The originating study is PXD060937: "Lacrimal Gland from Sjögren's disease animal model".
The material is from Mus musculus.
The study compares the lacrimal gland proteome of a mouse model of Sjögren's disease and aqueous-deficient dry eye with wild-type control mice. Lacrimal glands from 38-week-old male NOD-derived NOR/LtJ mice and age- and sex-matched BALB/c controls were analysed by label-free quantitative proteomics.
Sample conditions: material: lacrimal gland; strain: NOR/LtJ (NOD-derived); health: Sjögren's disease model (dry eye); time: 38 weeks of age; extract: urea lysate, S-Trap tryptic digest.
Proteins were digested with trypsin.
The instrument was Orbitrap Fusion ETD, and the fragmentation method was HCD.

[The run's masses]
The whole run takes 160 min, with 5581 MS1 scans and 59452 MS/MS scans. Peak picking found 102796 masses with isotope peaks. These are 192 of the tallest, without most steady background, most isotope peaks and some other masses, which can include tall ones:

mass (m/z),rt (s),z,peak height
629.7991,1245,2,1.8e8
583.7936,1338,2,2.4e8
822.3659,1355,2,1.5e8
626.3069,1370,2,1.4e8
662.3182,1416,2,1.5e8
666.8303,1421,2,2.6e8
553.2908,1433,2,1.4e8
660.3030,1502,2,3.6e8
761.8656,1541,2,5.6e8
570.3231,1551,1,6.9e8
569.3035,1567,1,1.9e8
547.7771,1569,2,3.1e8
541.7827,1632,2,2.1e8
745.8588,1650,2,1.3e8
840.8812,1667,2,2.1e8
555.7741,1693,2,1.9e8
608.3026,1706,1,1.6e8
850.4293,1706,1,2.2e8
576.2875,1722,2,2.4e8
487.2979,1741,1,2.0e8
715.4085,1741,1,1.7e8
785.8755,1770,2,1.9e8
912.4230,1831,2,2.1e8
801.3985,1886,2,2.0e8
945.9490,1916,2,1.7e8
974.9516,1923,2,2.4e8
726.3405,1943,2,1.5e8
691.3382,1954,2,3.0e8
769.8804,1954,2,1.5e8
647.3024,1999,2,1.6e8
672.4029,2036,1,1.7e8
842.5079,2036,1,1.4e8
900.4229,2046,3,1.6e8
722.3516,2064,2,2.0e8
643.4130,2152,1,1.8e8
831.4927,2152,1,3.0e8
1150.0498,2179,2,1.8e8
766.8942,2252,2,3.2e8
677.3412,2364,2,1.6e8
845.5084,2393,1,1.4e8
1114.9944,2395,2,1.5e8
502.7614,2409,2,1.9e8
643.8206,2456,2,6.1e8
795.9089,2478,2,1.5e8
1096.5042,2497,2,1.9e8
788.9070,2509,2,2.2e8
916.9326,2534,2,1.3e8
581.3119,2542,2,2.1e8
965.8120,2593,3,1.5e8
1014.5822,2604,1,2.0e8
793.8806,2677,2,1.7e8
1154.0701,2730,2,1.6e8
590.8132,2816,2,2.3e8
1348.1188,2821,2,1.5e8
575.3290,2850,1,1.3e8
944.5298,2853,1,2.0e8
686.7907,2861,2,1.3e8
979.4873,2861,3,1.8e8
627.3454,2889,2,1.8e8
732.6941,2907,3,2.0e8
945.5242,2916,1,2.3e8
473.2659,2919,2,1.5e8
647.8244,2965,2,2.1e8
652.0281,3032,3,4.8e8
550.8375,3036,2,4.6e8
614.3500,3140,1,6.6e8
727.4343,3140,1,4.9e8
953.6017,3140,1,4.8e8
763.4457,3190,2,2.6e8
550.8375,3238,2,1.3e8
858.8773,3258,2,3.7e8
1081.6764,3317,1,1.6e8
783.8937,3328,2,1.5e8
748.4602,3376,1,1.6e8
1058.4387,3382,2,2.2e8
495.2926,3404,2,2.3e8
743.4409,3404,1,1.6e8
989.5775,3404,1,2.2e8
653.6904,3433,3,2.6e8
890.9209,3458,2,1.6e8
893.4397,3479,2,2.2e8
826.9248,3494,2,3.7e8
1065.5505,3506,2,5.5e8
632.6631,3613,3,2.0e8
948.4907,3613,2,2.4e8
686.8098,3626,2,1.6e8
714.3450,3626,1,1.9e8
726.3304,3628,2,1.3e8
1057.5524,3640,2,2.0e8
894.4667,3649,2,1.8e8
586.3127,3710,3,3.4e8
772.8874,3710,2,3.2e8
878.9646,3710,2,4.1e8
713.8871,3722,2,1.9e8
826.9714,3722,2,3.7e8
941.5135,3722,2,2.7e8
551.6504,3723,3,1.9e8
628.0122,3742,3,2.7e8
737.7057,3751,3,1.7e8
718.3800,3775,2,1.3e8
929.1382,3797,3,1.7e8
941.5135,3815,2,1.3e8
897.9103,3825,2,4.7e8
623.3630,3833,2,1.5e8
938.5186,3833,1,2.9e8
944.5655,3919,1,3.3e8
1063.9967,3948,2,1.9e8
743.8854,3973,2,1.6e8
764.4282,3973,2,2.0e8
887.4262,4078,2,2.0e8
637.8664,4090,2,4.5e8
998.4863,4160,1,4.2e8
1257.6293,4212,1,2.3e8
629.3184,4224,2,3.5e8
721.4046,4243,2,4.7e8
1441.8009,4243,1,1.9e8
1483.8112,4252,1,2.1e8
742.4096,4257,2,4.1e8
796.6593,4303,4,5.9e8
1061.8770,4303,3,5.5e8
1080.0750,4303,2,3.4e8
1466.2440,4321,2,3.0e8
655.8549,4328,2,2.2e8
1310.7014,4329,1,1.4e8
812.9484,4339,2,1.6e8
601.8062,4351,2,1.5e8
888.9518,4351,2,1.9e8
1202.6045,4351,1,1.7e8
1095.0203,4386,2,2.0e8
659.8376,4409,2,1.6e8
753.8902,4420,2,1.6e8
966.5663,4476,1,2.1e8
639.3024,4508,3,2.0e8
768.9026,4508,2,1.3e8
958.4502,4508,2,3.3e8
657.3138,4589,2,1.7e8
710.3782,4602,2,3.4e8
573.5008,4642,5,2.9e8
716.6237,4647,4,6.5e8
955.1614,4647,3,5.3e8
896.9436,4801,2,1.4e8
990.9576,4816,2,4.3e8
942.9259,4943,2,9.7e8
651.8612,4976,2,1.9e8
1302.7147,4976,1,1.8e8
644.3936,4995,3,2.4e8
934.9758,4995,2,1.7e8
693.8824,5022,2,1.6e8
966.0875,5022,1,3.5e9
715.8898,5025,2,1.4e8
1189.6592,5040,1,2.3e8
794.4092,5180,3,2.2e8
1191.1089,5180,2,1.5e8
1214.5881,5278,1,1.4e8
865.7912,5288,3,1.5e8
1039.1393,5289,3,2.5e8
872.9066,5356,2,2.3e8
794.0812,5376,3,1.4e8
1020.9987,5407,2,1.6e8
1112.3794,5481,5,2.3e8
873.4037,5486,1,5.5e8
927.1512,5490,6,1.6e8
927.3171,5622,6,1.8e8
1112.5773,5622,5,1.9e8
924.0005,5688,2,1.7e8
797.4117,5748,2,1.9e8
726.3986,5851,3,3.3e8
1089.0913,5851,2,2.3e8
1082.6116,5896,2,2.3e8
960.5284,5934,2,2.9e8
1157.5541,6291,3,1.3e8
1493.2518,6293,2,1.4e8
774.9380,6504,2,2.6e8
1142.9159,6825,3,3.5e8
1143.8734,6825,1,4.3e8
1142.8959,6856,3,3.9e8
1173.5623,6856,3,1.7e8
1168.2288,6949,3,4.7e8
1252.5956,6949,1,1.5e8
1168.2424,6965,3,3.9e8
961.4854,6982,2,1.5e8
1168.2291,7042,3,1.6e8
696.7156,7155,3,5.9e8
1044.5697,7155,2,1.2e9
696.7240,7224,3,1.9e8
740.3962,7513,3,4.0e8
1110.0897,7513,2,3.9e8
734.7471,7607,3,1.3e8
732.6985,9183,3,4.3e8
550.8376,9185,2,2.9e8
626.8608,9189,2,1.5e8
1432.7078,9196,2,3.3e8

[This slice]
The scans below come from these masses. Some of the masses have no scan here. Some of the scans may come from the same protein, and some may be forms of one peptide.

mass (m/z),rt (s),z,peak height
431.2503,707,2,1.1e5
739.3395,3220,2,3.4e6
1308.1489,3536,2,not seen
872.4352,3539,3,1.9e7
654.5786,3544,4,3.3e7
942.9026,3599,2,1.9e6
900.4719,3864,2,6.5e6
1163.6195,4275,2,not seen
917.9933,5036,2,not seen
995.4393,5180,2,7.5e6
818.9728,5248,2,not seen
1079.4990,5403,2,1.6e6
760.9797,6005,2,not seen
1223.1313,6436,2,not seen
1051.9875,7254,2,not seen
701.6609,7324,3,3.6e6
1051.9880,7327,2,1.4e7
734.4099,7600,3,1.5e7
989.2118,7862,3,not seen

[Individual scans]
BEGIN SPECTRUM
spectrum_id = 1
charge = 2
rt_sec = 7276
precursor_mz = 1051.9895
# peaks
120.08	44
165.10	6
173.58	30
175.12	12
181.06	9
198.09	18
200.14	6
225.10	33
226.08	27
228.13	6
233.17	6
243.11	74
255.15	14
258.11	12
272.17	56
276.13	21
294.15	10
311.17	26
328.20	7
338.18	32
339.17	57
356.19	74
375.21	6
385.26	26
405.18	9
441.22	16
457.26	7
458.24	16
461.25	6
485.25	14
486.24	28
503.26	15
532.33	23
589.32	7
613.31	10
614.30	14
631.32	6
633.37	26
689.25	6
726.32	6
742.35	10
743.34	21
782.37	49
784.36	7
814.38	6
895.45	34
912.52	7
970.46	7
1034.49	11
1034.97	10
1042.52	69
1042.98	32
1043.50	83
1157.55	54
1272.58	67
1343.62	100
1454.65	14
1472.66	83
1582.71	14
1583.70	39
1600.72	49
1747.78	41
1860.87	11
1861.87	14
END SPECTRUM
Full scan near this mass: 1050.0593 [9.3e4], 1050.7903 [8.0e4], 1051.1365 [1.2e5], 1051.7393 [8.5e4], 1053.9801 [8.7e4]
Candidate sequences:
1) QNLFQEADDFLC[+45.9877]TFLPR, near certain, 99%
Explained peaks: 175.12 (y1) | 272.17 (y2) | 385.26 (y3) | 532.33 (y4) | 633.37 (y5) | 782.37 (y6) | 895.45 (y7) | 1042.52 (y8) | 1157.55 (y9) | 1272.58 (y10) | 1343.62 (y11) | 1472.66 (y12) | 1600.72 (y13) | 1747.78 (y14) | 1860.87 (y15) | 243.11 (b2) | 356.19 (b3) | 503.26 (b4) | 631.32 (b5) | 255.15 (y2-NH3) | 1454.65 (y12-H2O) | 1582.71 (y13-H2O) | 1583.70 (y13-NH3) | 225.10 (b2-H2O) | 226.08 (b2-NH3) | 338.18 (b3-H2O) | 339.17 (b3-NH3) | 485.25 (b4-H2O) | 486.24 (b4-NH3) | 613.31 (b5-H2O) | 614.30 (b5-NH3) | 742.35 (b6-H2O) | 743.34 (b6-NH3) | 814.38 (b7-NH3) | 328.20 (a3) | 1042.98 (precursor-H2O 2+) | 200.14 (NL-CO internal) | 228.13 (NL internal) | 258.11 (QE internal) | 276.13 (FQ internal) | 375.21 (NLF internal) | 405.18 (FQE internal) | 120.08 (imm(F)) | 1861.87 (y15 iso1)

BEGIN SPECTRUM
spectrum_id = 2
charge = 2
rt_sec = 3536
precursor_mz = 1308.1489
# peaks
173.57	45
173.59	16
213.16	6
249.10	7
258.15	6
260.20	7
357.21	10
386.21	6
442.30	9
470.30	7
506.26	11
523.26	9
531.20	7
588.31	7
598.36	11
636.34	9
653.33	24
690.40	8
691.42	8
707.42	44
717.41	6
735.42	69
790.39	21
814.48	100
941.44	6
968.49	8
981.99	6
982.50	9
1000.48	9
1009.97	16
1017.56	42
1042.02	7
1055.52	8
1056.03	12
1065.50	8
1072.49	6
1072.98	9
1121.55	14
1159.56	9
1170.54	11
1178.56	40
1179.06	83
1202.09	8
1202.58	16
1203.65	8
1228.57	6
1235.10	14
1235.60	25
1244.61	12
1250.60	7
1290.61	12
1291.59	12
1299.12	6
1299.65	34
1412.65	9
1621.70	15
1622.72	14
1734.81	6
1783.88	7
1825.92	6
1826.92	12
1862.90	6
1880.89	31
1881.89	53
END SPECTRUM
Candidate sequences:
1) LVSGIQHPGSAGVYETTQHFMDIK, very likely, 90%
Explained peaks: 260.20 (y2) | 506.26 (y4) | 653.33 (y5) | 790.39 (y6) | 1412.65 (y11) | 1880.89 (y17) | 1202.09 (y22 2+) | 213.16 (b2) | 357.21 (b4) | 470.30 (b5) | 598.36 (b6) | 735.42 (b7) | 1203.65 (b13) | 1825.92 (b18) | 981.99 (b19 2+) | 1055.52 (b20 2+) | 1178.56 (b22 2+) | 1235.10 (b23 2+) | 1862.90 (y17-H2O) | 1000.48 (y18-H2O 2+) | 1121.55 (y20-NH3 2+) | 717.41 (b7-H2O) | 442.30 (a5) | 707.42 (a7) | 1299.65 (precursor-NH3 2+) | 258.15 (SGI internal) | 386.21 (SGIQ internal) | 531.20 (HFMD internal) | 982.50 (b19 2+ iso1) | 1056.03 (b20 2+ iso1) | 1179.06 (b22 2+ iso1) | 1202.58 (y22 2+ iso1) | 1235.60 (b23 2+ iso1) | 1826.92 (b18 iso1) | 1881.89 (y17 iso1)

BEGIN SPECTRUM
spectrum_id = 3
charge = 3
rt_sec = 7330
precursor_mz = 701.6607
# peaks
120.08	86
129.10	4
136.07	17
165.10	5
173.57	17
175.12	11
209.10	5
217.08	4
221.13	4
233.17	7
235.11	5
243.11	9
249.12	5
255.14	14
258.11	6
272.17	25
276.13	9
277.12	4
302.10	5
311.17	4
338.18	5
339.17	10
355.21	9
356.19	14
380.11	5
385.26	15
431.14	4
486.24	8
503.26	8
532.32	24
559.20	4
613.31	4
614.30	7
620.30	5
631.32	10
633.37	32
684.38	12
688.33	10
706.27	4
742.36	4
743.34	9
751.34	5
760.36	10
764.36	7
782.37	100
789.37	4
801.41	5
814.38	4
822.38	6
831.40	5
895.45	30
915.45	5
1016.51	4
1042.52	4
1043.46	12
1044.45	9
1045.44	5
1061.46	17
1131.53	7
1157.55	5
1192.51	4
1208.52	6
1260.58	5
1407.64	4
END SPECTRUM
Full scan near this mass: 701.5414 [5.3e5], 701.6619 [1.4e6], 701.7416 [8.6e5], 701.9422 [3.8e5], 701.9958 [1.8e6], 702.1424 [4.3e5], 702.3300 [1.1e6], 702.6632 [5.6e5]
Same neutral mass as scan 1, in a different charge state. Recurring here: scan 1's y2, y3, y4, y5, y6, y7, y8 and y9.
Candidate sequences:
1) QNLFQEADDFLC[+45.9877]TFLPR, near certain, 99%
Explained peaks: 175.12 (y1) | 272.17 (y2) | 385.26 (y3) | 532.32 (y4) | 633.37 (y5) | 782.37 (y6) | 895.45 (y7) | 1042.52 (y8) | 1157.55 (y9) | 243.11 (b2) | 356.19 (b3) | 503.26 (b4) | 631.32 (b5) | 760.36 (b6) | 831.40 (b7) | 1061.46 (b9) | 1208.52 (b10) | 255.14 (y2-NH3) | 764.36 (y6-H2O) | 338.18 (b3-H2O) | 339.17 (b3-NH3) | 486.24 (b4-NH3) | 613.31 (b5-H2O) | 614.30 (b5-NH3) | 743.34 (b6-NH3) | 814.38 (b7-NH3) | 221.13 (TF-CO internal) | 249.12 (TF internal) | 258.11 (QE internal) | 276.13 (FQ internal) | 302.10 (ADD internal) | 431.14 (EADD internal) | 120.08 (imm(F))

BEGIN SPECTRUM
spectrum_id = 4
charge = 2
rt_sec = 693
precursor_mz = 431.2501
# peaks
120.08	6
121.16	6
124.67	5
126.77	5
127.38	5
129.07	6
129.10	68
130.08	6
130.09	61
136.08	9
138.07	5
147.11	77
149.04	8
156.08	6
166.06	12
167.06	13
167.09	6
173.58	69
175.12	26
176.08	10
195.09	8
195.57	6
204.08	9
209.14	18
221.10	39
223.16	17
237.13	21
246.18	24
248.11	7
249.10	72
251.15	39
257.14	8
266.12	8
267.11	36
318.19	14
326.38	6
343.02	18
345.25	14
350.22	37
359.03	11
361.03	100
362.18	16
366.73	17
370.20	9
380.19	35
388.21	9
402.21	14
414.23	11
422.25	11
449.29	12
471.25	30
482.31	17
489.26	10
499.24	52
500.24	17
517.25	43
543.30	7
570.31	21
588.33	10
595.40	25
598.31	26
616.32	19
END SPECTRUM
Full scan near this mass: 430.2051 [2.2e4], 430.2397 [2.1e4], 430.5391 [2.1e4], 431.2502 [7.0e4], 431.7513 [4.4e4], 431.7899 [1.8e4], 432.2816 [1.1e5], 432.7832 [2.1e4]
Candidate sequences:
1) EHLHVVK, near certain, 99%
Explained peaks: 147.11 (y1) | 246.18 (y2) | 345.25 (y3) | 482.31 (y4) | 595.40 (y5) | 366.73 (y6 2+) | 267.11 (b2) | 380.19 (b3) | 517.25 (b4) | 616.32 (b5) | 129.10 (y1-H2O) | 130.09 (y1-NH3) | 249.10 (b2-H2O) | 362.18 (b3-H2O) | 499.24 (b4-H2O) | 598.31 (b5-H2O) | 489.26 (a4) | 588.33 (a5) | 422.25 (precursor-H2O 2+) | 209.14 (HV-CO internal) | 223.16 (HL-CO internal) | 237.13 (HV internal) | 251.15 (HL internal) | 350.22 (LHV internal) | 388.21 (HLH internal) | 449.29 (LHVV internal)

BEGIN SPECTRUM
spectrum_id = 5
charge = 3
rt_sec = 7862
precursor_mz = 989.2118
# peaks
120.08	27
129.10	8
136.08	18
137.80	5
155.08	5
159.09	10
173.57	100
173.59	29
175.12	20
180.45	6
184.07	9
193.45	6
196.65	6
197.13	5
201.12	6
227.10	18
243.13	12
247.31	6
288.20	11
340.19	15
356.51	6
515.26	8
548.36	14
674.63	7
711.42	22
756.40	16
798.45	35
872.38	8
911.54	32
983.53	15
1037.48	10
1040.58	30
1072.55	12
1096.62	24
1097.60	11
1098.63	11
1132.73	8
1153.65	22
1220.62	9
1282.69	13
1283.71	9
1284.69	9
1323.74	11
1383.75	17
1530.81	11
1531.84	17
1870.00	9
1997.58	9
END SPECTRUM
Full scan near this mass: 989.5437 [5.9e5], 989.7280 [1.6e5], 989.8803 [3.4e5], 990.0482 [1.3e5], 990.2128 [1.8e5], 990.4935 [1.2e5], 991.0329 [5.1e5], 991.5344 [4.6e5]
Candidate sequences:
1) MVGQVLGAVGALPEIFTELEISYFLLR, near certain, 99%
Explained peaks: 175.12 (y1) | 288.20 (y2) | 548.36 (y4) | 711.42 (y5) | 798.45 (y6) | 911.54 (y7) | 1040.58 (y8) | 1153.65 (y9) | 1282.69 (y10) | 1383.75 (y11) | 1530.81 (y12) | 1870.00 (y15) | 515.26 (b5) | 756.40 (b8) | 983.53 (b11) | 1096.62 (b12) | 201.12 (IS internal) | 227.10 (PE internal) | 243.13 (EI internal) | 120.08 (imm(F)) | 136.08 (imm(Y))

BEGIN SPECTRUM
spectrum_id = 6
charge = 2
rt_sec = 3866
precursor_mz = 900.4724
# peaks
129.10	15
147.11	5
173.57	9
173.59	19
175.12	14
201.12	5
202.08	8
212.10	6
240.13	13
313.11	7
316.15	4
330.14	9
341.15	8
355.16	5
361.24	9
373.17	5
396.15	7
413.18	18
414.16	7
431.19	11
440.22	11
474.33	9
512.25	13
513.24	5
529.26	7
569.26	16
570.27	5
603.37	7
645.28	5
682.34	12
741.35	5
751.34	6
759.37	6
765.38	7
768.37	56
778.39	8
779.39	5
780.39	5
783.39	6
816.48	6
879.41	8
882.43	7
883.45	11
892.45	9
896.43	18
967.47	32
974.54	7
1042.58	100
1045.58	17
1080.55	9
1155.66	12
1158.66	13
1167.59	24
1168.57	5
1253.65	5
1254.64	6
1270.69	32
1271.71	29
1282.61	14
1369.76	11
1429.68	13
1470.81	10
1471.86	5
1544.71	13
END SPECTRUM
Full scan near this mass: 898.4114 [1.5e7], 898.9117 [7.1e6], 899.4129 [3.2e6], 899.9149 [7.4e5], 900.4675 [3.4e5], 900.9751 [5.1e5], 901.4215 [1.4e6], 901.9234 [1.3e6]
Candidate sequences:
1) SNQTVDIPENVEITLK, near certain, 99%
Explained peaks: 147.11 (y1) | 361.24 (y3) | 474.33 (y4) | 603.37 (y5) | 816.48 (y7) | 1042.58 (y9) | 1155.66 (y10) | 1270.69 (y11) | 1369.76 (y12) | 1470.81 (y13) | 202.08 (b2) | 330.14 (b3) | 431.19 (b4) | 645.28 (b6) | 129.10 (y1-H2O) | 1253.65 (y11-NH3) | 313.11 (b3-NH3) | 413.18 (b4-H2O) | 414.16 (b4-NH3) | 512.25 (b5-H2O) | 741.35 (b7-NH3) | 316.15 (TVD internal) | 341.15 (PEN internal) | 440.22 (PENV internal) | 569.26 (PENVE internal) | 682.34 (PENVEI internal) | 1254.64 (y11-NH3 iso1)

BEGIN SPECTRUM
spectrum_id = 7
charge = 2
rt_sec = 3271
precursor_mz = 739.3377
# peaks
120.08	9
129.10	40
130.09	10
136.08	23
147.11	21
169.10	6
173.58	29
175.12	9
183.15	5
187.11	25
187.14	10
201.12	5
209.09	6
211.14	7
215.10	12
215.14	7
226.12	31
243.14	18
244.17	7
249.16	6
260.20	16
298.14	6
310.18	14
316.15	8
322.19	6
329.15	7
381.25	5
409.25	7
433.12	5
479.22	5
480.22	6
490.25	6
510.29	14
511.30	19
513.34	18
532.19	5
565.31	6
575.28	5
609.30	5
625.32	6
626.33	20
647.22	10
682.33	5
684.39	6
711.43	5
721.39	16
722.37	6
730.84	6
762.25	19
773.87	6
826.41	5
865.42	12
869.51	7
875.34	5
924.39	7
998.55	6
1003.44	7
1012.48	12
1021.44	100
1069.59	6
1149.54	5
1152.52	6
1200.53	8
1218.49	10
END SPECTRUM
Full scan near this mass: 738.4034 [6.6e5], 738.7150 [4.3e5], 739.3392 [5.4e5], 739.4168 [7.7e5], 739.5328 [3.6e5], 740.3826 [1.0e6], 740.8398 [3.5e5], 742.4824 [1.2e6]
Candidate sequences:
1) DVNKPGC[+45.9877]EVDDLK, near certain, 99%
Explained peaks: 147.11 (y1) | 260.20 (y2) | 490.25 (y4) | 924.39 (y8) | 1021.44 (y9) | 1149.54 (y10) | 575.28 (y10 2+) | 215.10 (b2) | 329.15 (b3) | 1218.49 (b11) | 129.10 (y1-H2O) | 130.09 (y1-NH3) | 1003.44 (y9-H2O) | 187.11 (a2) | 730.84 (precursor-NH3 2+) | 433.12 (PGC[+45.9877]E internal) | 532.19 (PGC[+45.9877]EV internal) | 647.22 (PGC[+45.9877]EVD internal)

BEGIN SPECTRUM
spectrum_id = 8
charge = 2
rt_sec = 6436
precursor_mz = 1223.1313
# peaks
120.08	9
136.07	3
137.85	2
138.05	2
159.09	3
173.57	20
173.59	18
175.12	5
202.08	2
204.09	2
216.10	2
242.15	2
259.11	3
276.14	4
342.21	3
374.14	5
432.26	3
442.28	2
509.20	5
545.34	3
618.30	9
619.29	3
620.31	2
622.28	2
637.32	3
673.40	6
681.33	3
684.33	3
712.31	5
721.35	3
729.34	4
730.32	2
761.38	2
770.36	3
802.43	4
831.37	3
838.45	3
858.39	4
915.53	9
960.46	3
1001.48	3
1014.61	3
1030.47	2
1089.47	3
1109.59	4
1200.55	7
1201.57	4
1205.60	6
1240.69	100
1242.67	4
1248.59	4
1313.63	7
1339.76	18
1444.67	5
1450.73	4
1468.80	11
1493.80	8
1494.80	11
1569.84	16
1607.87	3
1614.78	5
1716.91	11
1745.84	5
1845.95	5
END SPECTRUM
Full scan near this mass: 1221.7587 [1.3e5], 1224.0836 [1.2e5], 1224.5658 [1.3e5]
Candidate sequences:
1) LDLGSNEFTEVPEVLEQLSGLR, near certain, 99%
Explained peaks: 175.12 (y1) | 432.26 (y4) | 545.34 (y5) | 673.40 (y6) | 802.43 (y7) | 915.53 (y8) | 1014.61 (y9) | 1240.69 (y11) | 1339.76 (y12) | 1468.80 (y13) | 1569.84 (y14) | 1716.91 (y15) | 1845.95 (y16) | 342.21 (b3) | 729.34 (b7) | 712.31 (b7-NH3) | 858.39 (b8-H2O) | 1089.47 (b10-NH3) | 202.08 (SN internal) | 242.15 (QL internal) | 120.08 (imm(F))

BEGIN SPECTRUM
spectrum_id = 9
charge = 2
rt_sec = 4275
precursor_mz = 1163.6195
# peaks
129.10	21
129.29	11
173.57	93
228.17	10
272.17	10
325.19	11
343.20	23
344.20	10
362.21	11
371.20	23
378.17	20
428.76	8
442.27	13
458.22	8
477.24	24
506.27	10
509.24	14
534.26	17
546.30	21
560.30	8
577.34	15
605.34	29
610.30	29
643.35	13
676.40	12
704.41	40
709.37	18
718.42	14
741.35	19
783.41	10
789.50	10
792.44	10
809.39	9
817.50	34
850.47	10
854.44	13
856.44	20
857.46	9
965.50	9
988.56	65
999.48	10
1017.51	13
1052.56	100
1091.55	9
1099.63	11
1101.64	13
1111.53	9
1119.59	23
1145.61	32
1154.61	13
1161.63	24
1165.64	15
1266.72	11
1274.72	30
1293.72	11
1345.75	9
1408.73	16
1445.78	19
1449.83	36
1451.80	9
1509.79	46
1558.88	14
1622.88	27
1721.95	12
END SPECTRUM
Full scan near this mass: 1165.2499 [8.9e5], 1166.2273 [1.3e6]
Candidate sequences:
1) VKDVYVITDQIPVFVTM[+15.9949]SQK, near certain, 99%
Explained peaks: 362.21 (y3) | 509.24 (y4) | 610.30 (y5) | 709.37 (y6) | 856.44 (y7) | 1052.56 (y9) | 1165.64 (y10) | 1293.72 (y11) | 1408.73 (y12) | 1509.79 (y13) | 1622.88 (y14) | 1721.95 (y15) | 228.17 (b2) | 343.20 (b3) | 442.27 (b4) | 605.34 (b5) | 704.41 (b6) | 817.50 (b7) | 1161.63 (b10) | 1274.72 (b11) | 344.20 (y3-H2O) | 546.30 (y5-CH4SO) | 792.44 (y7-CH4SO) | 988.56 (y9-CH4SO) | 1445.78 (y13-CH4SO) | 325.19 (b3-H2O) | 577.34 (a5) | 789.50 (a7) | 378.17 (DVY internal) | 477.24 (DVYV internal) | 506.27 (KDVY internal)

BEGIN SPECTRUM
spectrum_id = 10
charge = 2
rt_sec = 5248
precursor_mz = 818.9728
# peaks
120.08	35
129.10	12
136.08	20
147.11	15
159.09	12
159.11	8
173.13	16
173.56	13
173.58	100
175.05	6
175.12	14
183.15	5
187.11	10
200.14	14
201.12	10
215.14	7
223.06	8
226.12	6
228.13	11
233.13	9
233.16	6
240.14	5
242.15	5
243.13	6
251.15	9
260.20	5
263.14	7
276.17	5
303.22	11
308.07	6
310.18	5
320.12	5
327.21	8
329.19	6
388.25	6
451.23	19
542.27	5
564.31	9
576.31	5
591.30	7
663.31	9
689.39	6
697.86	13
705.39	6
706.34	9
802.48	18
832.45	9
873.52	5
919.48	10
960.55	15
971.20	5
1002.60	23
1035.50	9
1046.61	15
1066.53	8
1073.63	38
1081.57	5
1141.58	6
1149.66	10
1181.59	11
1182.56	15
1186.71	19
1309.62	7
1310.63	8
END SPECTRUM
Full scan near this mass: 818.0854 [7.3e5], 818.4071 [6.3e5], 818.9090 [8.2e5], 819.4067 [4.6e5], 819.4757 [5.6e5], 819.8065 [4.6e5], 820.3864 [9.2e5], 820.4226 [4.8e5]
Candidate sequences:
1) DVVHILSAATQTLLR, very likely, 90%
Explained peaks: 175.12 (y1) | 802.48 (y7) | 873.52 (y8) | 960.55 (y9) | 1073.63 (y10) | 1186.71 (y11) | 451.23 (b4) | 564.31 (b5) | 187.11 (a2)

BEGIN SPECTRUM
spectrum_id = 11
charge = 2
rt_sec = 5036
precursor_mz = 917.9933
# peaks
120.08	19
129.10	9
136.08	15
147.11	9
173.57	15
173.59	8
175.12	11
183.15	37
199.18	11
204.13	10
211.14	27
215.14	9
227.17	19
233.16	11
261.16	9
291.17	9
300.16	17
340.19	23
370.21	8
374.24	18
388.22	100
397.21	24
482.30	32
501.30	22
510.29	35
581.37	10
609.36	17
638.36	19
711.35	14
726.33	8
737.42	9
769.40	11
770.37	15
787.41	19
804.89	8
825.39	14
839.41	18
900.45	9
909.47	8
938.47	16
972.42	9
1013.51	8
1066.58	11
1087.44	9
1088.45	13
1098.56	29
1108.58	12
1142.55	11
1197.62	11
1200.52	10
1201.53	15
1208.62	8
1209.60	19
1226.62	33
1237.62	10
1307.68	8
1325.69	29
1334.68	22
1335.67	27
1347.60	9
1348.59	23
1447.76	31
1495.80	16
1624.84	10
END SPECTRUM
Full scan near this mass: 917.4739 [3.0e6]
Candidate sequences:
1) PLEGLVQSELMHLPSGK, near certain, 99%
Explained peaks: 147.11 (y1) | 204.13 (y2) | 291.17 (y3) | 388.22 (y4) | 501.30 (y5) | 638.36 (y6) | 769.40 (y7) | 1098.56 (y10) | 1226.62 (y11) | 1325.69 (y12) | 1495.80 (y14) | 1624.84 (y15) | 211.14 (b2) | 340.19 (b3) | 397.21 (b4) | 510.29 (b5) | 609.36 (b6) | 737.42 (b7) | 1066.58 (b10) | 1197.62 (b11) | 1334.68 (b12) | 1447.76 (b13) | 129.10 (y1-H2O) | 370.21 (y4-H2O) | 1208.62 (y11-H2O) | 1209.60 (y11-NH3) | 1307.68 (y12-H2O) | 183.15 (a2) | 482.30 (a5) | 581.37 (a6) | 909.47 (precursor-NH3 2+) | 300.16 (LEG internal) | 1335.67 (b12 iso1)

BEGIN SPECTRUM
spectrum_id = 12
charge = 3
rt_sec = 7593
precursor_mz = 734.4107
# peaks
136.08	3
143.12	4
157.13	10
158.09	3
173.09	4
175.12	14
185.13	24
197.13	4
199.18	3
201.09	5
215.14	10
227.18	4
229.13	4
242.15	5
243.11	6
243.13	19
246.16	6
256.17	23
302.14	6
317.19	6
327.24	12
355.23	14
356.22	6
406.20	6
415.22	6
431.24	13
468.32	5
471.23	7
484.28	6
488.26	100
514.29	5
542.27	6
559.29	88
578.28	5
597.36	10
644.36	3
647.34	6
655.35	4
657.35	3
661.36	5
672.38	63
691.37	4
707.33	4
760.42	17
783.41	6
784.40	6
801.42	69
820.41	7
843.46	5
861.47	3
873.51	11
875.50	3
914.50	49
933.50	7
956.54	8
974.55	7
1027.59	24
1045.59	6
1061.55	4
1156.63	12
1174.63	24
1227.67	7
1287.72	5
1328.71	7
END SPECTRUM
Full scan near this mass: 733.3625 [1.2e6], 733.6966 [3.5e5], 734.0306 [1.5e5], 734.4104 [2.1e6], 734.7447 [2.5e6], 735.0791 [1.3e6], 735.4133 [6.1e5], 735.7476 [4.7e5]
Candidate sequences: not identified

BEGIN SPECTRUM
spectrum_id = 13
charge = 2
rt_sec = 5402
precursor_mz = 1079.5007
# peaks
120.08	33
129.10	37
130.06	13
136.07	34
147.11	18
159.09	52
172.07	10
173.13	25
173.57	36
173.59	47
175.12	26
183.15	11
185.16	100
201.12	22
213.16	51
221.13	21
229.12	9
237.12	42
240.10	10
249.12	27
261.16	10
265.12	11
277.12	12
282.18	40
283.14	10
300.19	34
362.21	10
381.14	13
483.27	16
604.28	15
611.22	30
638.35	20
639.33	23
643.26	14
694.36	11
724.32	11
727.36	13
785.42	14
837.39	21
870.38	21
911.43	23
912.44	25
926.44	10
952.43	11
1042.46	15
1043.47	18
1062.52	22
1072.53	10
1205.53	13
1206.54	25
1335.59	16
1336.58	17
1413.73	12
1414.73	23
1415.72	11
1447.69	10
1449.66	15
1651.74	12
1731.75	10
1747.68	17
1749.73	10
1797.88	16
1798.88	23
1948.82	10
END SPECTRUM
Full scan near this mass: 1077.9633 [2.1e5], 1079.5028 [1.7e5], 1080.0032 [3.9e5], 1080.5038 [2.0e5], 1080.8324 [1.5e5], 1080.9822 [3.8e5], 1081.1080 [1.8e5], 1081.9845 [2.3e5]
Candidate sequences:
1) TFIFSDLEYMGQSPGFYR, very likely, 90%
Explained peaks: 175.12 (y1) | 639.33 (y5) | 911.43 (y8) | 1042.46 (y9) | 1205.53 (y10) | 1447.69 (y12) | 249.12 (b2) | 362.21 (b3) | 837.39 (y7-NH3) | 221.13 (a2) | 120.08 (imm(F)) | 136.07 (imm(Y)) | 912.44 (y8 iso1) | 1043.47 (y9 iso1)

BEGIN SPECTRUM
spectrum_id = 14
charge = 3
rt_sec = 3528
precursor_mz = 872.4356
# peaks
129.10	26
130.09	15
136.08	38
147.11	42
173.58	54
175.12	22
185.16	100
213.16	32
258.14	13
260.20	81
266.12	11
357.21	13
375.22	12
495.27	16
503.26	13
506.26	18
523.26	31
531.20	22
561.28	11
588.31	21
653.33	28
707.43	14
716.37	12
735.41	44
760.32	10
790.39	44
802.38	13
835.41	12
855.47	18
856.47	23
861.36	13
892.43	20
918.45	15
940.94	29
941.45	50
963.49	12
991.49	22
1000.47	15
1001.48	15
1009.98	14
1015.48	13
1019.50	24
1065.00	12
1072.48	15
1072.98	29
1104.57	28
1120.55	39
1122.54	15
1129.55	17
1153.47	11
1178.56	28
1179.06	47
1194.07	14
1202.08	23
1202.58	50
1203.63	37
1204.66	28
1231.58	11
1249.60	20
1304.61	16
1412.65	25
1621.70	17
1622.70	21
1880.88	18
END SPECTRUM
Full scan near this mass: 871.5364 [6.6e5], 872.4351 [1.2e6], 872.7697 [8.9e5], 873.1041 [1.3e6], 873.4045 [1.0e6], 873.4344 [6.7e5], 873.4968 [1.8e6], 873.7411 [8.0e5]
The same neutral mass as scan 2, at another charge and at about the same time. The peaks in common include that scan's b22 2+, y2, y4, y5, y6, y11, y17 and y22 2+.
Candidate sequences:
1) LVSGIQHPGSAGVYETTQHFMDIK, near certain, 99%
Explained peaks: 147.11 (y1) | 260.20 (y2) | 375.22 (y3) | 506.26 (y4) | 653.33 (y5) | 790.39 (y6) | 918.45 (y7) | 1019.50 (y8) | 1120.55 (y9) | 1249.60 (y10) | 1412.65 (y11) | 892.43 (y16 2+) | 1880.88 (y17) | 940.94 (y17 2+) | 1202.08 (y22 2+) | 213.16 (b2) | 357.21 (b4) | 735.41 (b7) | 1104.57 (b12) | 1203.63 (b13) | 1178.56 (b22 2+) | 129.10 (y1-H2O) | 130.09 (y1-NH3) | 1001.48 (y8-H2O) | 1231.58 (y10-H2O) | 1000.47 (y18-H2O 2+) | 1065.00 (y19-NH3 2+) | 185.16 (a2) | 258.14 (SGI internal) | 266.12 (QH internal) | 531.20 (HFMD internal) | 136.08 (imm(Y)) | 941.45 (y17 2+ iso1) | 1179.06 (b22 2+ iso1) | 1202.58 (y22 2+ iso1)

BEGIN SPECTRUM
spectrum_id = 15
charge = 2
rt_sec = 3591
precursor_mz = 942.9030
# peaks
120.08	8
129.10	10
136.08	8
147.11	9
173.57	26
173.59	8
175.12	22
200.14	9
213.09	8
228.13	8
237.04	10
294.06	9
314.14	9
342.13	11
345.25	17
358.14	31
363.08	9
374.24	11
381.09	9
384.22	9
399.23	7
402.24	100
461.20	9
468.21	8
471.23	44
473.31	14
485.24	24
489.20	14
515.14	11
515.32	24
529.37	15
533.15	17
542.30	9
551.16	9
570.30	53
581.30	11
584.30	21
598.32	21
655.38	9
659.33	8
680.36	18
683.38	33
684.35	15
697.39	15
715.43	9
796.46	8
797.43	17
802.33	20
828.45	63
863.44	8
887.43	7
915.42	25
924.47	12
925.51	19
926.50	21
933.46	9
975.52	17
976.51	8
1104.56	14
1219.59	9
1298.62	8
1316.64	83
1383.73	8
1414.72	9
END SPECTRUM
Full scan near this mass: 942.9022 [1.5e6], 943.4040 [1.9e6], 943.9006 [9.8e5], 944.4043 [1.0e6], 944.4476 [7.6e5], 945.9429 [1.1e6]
Candidate sequences:
1) SC[+45.9877]GSSTPDEFPTDIPGTK, near certain, 99%
Explained peaks: 147.11 (y1) | 402.24 (y4) | 515.32 (y5) | 828.45 (y8) | 975.52 (y9) | 1104.56 (y10) | 1219.59 (y11) | 1316.64 (y12) | 237.04 (b2) | 294.06 (b3) | 381.09 (b4) | 129.10 (y1-H2O) | 384.22 (y4-H2O) | 1298.62 (y12-H2O) | 363.08 (b4-H2O) | 551.16 (b6-H2O) | 314.14 (TPD internal) | 342.13 (PDE internal) | 461.20 (FPTD internal) | 489.20 (PDEF internal) | 581.30 (PTDIPG internal) | 120.08 (imm(F))

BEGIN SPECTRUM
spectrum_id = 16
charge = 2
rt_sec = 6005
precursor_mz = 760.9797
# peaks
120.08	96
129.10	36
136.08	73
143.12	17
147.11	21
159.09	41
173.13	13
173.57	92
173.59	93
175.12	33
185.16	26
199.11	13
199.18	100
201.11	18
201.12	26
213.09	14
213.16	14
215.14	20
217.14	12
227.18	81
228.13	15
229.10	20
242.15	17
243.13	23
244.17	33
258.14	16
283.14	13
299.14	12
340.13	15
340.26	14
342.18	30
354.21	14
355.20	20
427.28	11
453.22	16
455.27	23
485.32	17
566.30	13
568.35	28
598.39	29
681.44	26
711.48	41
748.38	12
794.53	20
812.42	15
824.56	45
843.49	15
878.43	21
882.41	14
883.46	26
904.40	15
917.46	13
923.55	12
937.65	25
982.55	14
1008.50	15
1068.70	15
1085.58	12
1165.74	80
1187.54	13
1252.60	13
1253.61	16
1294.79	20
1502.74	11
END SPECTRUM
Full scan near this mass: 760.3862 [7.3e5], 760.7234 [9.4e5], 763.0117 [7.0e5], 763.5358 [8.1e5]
Candidate sequences:
1) ILEPMLLLLLQPK, near certain, 99%
Explained peaks: 147.11 (y1) | 244.17 (y2) | 485.32 (y4) | 598.39 (y5) | 711.48 (y6) | 824.56 (y7) | 937.65 (y8) | 1068.70 (y9) | 1165.74 (y10) | 1294.79 (y11) | 227.18 (b2) | 923.55 (b8) | 129.10 (y1-H2O) | 354.21 (y3-H2O) | 355.20 (y3-NH3) | 566.30 (b5-H2O) | 199.18 (a2) | 340.26 (LLL internal) | 342.18 (PML internal) | 455.27 (PMLL internal) | 568.35 (PMLLL internal) | 681.44 (PMLLLL internal)

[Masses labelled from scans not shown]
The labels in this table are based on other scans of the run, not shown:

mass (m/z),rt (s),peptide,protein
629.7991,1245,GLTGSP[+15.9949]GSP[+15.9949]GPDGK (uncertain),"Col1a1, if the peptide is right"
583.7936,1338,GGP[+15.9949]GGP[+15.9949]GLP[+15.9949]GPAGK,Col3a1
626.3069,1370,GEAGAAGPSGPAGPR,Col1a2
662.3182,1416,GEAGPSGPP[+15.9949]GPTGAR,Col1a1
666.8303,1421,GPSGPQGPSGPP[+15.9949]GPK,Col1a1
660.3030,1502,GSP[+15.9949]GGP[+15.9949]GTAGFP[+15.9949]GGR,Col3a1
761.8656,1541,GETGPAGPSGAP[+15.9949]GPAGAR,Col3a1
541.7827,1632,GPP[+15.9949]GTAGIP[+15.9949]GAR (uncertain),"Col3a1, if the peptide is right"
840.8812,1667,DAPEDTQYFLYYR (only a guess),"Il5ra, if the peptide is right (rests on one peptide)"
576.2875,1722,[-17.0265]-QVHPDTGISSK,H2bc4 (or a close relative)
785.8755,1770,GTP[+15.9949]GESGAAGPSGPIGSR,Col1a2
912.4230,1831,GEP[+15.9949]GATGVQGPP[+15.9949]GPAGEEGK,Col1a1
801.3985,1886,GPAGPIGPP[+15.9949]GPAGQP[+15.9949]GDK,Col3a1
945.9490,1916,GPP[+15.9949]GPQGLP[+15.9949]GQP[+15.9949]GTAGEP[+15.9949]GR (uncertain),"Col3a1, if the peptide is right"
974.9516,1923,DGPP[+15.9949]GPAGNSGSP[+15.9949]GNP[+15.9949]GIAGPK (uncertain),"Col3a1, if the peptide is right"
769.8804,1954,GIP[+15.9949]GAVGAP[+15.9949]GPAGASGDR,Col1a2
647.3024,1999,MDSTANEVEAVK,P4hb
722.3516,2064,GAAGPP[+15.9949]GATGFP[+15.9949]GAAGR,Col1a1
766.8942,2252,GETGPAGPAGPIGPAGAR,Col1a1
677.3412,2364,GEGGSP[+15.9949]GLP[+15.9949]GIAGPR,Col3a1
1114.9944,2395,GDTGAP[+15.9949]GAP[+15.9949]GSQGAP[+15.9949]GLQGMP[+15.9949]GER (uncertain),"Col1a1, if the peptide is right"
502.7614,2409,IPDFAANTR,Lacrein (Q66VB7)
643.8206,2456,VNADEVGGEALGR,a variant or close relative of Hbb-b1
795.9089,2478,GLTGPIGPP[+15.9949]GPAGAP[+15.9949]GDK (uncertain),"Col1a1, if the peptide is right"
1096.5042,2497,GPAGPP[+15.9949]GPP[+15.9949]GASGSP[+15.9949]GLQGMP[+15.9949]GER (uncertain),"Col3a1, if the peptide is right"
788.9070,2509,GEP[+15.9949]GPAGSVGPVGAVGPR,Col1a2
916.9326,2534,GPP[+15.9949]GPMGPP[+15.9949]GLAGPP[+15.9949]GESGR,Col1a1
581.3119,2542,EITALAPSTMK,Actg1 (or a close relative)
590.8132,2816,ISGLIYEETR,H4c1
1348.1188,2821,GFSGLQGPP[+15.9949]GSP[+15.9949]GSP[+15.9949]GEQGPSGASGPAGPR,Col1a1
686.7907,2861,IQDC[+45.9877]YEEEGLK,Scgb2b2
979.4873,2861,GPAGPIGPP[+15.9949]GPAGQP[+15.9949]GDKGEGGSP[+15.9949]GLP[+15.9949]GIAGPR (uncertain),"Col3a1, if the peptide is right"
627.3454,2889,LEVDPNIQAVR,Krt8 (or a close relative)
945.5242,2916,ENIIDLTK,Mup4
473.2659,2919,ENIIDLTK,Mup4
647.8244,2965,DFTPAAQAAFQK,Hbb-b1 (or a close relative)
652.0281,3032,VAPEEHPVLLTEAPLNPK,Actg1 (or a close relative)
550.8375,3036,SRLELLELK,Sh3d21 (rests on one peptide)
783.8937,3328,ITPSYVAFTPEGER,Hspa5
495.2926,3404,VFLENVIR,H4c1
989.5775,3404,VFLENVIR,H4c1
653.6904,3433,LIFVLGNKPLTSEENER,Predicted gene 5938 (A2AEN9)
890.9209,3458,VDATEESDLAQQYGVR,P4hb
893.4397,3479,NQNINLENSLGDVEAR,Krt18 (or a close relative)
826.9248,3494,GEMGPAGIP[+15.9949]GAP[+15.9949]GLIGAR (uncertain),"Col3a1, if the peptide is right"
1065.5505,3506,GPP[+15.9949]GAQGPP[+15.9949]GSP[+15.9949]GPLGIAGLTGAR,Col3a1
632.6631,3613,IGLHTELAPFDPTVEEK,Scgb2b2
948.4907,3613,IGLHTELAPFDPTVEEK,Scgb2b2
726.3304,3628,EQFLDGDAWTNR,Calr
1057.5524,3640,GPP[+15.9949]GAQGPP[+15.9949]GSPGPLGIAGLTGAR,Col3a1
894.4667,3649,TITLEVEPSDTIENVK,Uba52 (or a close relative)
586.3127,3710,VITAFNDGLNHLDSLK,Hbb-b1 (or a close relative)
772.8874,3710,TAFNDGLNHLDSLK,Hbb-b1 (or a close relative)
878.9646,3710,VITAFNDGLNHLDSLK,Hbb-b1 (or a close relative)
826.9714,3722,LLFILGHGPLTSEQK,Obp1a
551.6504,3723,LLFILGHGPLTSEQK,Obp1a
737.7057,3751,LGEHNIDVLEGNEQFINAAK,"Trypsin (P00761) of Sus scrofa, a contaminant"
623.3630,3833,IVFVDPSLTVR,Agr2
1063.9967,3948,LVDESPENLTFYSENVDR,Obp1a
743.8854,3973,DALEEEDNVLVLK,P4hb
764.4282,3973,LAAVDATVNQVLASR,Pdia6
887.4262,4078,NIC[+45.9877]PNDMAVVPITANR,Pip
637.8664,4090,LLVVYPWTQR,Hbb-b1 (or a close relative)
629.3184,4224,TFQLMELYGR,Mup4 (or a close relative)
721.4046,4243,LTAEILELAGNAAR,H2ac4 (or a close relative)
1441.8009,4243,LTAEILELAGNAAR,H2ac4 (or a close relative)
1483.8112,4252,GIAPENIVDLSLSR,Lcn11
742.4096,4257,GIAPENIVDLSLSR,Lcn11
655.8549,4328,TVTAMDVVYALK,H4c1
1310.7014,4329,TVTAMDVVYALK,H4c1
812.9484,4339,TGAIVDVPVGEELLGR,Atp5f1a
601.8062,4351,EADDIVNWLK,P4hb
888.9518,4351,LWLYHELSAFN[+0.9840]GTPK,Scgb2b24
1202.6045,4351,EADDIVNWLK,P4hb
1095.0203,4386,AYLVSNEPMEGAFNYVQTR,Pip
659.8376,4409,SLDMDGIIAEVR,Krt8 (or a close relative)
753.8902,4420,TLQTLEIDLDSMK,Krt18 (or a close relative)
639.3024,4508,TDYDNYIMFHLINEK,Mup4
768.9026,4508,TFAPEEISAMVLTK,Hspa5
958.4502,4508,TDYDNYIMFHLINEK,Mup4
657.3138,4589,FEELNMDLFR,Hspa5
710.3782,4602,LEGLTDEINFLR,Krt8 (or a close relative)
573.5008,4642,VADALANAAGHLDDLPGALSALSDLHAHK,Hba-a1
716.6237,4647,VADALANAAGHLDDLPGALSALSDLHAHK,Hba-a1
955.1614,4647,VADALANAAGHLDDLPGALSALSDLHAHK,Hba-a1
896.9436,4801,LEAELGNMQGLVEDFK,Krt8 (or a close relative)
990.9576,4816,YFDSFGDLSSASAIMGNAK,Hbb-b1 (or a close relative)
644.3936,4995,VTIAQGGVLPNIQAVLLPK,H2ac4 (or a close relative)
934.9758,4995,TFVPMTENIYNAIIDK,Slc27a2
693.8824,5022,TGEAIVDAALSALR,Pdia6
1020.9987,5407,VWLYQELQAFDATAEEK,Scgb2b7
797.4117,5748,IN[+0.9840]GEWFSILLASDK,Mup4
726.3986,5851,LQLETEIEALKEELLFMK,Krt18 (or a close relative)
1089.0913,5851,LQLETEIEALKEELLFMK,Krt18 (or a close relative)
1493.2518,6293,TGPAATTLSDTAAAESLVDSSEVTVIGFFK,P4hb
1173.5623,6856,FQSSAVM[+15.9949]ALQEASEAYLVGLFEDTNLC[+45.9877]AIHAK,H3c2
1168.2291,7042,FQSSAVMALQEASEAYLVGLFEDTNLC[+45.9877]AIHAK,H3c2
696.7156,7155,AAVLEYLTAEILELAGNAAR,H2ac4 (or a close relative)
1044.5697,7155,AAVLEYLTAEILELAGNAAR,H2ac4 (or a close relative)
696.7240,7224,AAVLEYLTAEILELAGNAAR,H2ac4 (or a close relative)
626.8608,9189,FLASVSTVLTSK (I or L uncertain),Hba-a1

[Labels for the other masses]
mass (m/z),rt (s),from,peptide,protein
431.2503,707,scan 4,EHLHVVK,Lman1
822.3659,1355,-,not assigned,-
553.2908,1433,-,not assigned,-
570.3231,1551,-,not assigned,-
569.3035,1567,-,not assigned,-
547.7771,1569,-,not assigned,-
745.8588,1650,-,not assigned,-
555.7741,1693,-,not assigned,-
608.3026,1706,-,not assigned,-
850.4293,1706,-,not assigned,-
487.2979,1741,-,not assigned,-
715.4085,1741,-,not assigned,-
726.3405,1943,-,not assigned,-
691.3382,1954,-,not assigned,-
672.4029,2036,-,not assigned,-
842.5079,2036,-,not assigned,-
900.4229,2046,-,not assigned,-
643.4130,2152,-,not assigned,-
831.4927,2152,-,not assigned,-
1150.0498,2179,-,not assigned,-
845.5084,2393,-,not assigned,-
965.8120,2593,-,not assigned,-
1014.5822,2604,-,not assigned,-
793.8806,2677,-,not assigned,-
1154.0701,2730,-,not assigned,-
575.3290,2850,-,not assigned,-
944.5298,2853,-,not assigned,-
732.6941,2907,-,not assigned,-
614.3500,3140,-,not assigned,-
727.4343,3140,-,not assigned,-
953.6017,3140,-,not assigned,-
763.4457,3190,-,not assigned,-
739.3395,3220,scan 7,DVNKPGC[+45.9877]EVDDLK,Eif2s3x (or a close relative)
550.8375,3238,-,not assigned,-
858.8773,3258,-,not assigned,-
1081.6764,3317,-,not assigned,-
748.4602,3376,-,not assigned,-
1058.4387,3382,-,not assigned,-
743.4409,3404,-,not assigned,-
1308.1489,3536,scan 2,LVSGIQHPGSAGVYETTQHFMDIK,Lman1
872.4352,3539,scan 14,LVSGIQHPGSAGVYETTQHFMDIK,Lman1
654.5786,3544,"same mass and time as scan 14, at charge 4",LVSGIQHPGSAGVYETTQHFMDIK,Lman1
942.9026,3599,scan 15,SC[+45.9877]GSSTPDEFPTDIPGTK,Eif2s3x
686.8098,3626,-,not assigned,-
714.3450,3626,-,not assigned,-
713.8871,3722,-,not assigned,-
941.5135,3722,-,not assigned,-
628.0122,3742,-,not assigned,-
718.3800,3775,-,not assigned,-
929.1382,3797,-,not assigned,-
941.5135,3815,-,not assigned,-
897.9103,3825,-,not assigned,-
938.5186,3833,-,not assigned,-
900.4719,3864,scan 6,SNQTVDIPENVEITLK,Rpl9
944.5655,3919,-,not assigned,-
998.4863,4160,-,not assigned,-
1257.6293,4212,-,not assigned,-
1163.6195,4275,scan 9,VKDVYVITDQIPVFVTM[+15.9949]SQK,Gpnmb
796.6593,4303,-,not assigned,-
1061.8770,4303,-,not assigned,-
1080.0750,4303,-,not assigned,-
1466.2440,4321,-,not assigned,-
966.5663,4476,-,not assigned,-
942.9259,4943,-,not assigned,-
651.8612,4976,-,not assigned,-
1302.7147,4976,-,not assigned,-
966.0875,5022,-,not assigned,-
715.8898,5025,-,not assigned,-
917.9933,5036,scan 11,PLEGLVQSELMHLPSGK,Farsa
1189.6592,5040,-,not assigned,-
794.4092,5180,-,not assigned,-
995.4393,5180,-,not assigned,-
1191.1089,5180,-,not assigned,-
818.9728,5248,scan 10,DVVHILSAATQTLLR,Dop1b
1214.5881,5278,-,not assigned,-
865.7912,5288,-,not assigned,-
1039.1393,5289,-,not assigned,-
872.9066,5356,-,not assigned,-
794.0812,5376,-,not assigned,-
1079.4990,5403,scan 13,TFIFSDLEYMGQSPGFYR,Wars1
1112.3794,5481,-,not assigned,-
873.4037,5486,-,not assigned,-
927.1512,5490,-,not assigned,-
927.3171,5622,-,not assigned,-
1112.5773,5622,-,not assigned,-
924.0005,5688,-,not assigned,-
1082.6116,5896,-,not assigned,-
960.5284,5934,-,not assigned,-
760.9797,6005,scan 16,ILEPMLLLLLQPK,Dop1b
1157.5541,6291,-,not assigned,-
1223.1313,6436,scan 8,LDLGSNEFTEVPEVLEQLSGLR,Erbin
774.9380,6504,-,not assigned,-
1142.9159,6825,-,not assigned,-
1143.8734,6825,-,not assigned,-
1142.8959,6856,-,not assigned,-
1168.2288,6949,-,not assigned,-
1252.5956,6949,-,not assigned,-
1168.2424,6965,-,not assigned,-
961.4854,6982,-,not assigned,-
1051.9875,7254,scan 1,QNLFQEADDFLC[+45.9877]TFLPR,Psme2
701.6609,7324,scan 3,QNLFQEADDFLC[+45.9877]TFLPR,Psme2
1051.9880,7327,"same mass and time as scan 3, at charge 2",QNLFQEADDFLC[+45.9877]TFLPR,Psme2
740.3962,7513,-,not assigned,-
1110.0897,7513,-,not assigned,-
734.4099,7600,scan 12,not assigned,-
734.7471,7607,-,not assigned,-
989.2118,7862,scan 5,MVGQVLGAVGALPEIFTELEISYFLLR,Eif2s3x (or a close relative)
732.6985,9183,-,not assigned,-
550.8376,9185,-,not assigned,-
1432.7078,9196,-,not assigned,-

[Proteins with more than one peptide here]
- Scans 2, 4 and 14: 2 peptides of Protein ERGIC-53 (Lman1, Q9D0F3). These scans cover residues 424-454 of its 517 residues.
- Scans 5, 7 and 15: 3 peptides of Eukaryotic translation initiation factor 2 subunit 3, X-linked (Eif2s3x, Q9Z0N1). These scans cover residues 104-121, 263-275 and 353-379 of its 472 residues. 2 of the peptides could also come from a close relative.
- Scans 10 and 16: 2 peptides of Protein DOP1B (Dop1b, Q3UHQ6). These scans cover residues 273-287 and 993-1005 of its 2295 residues.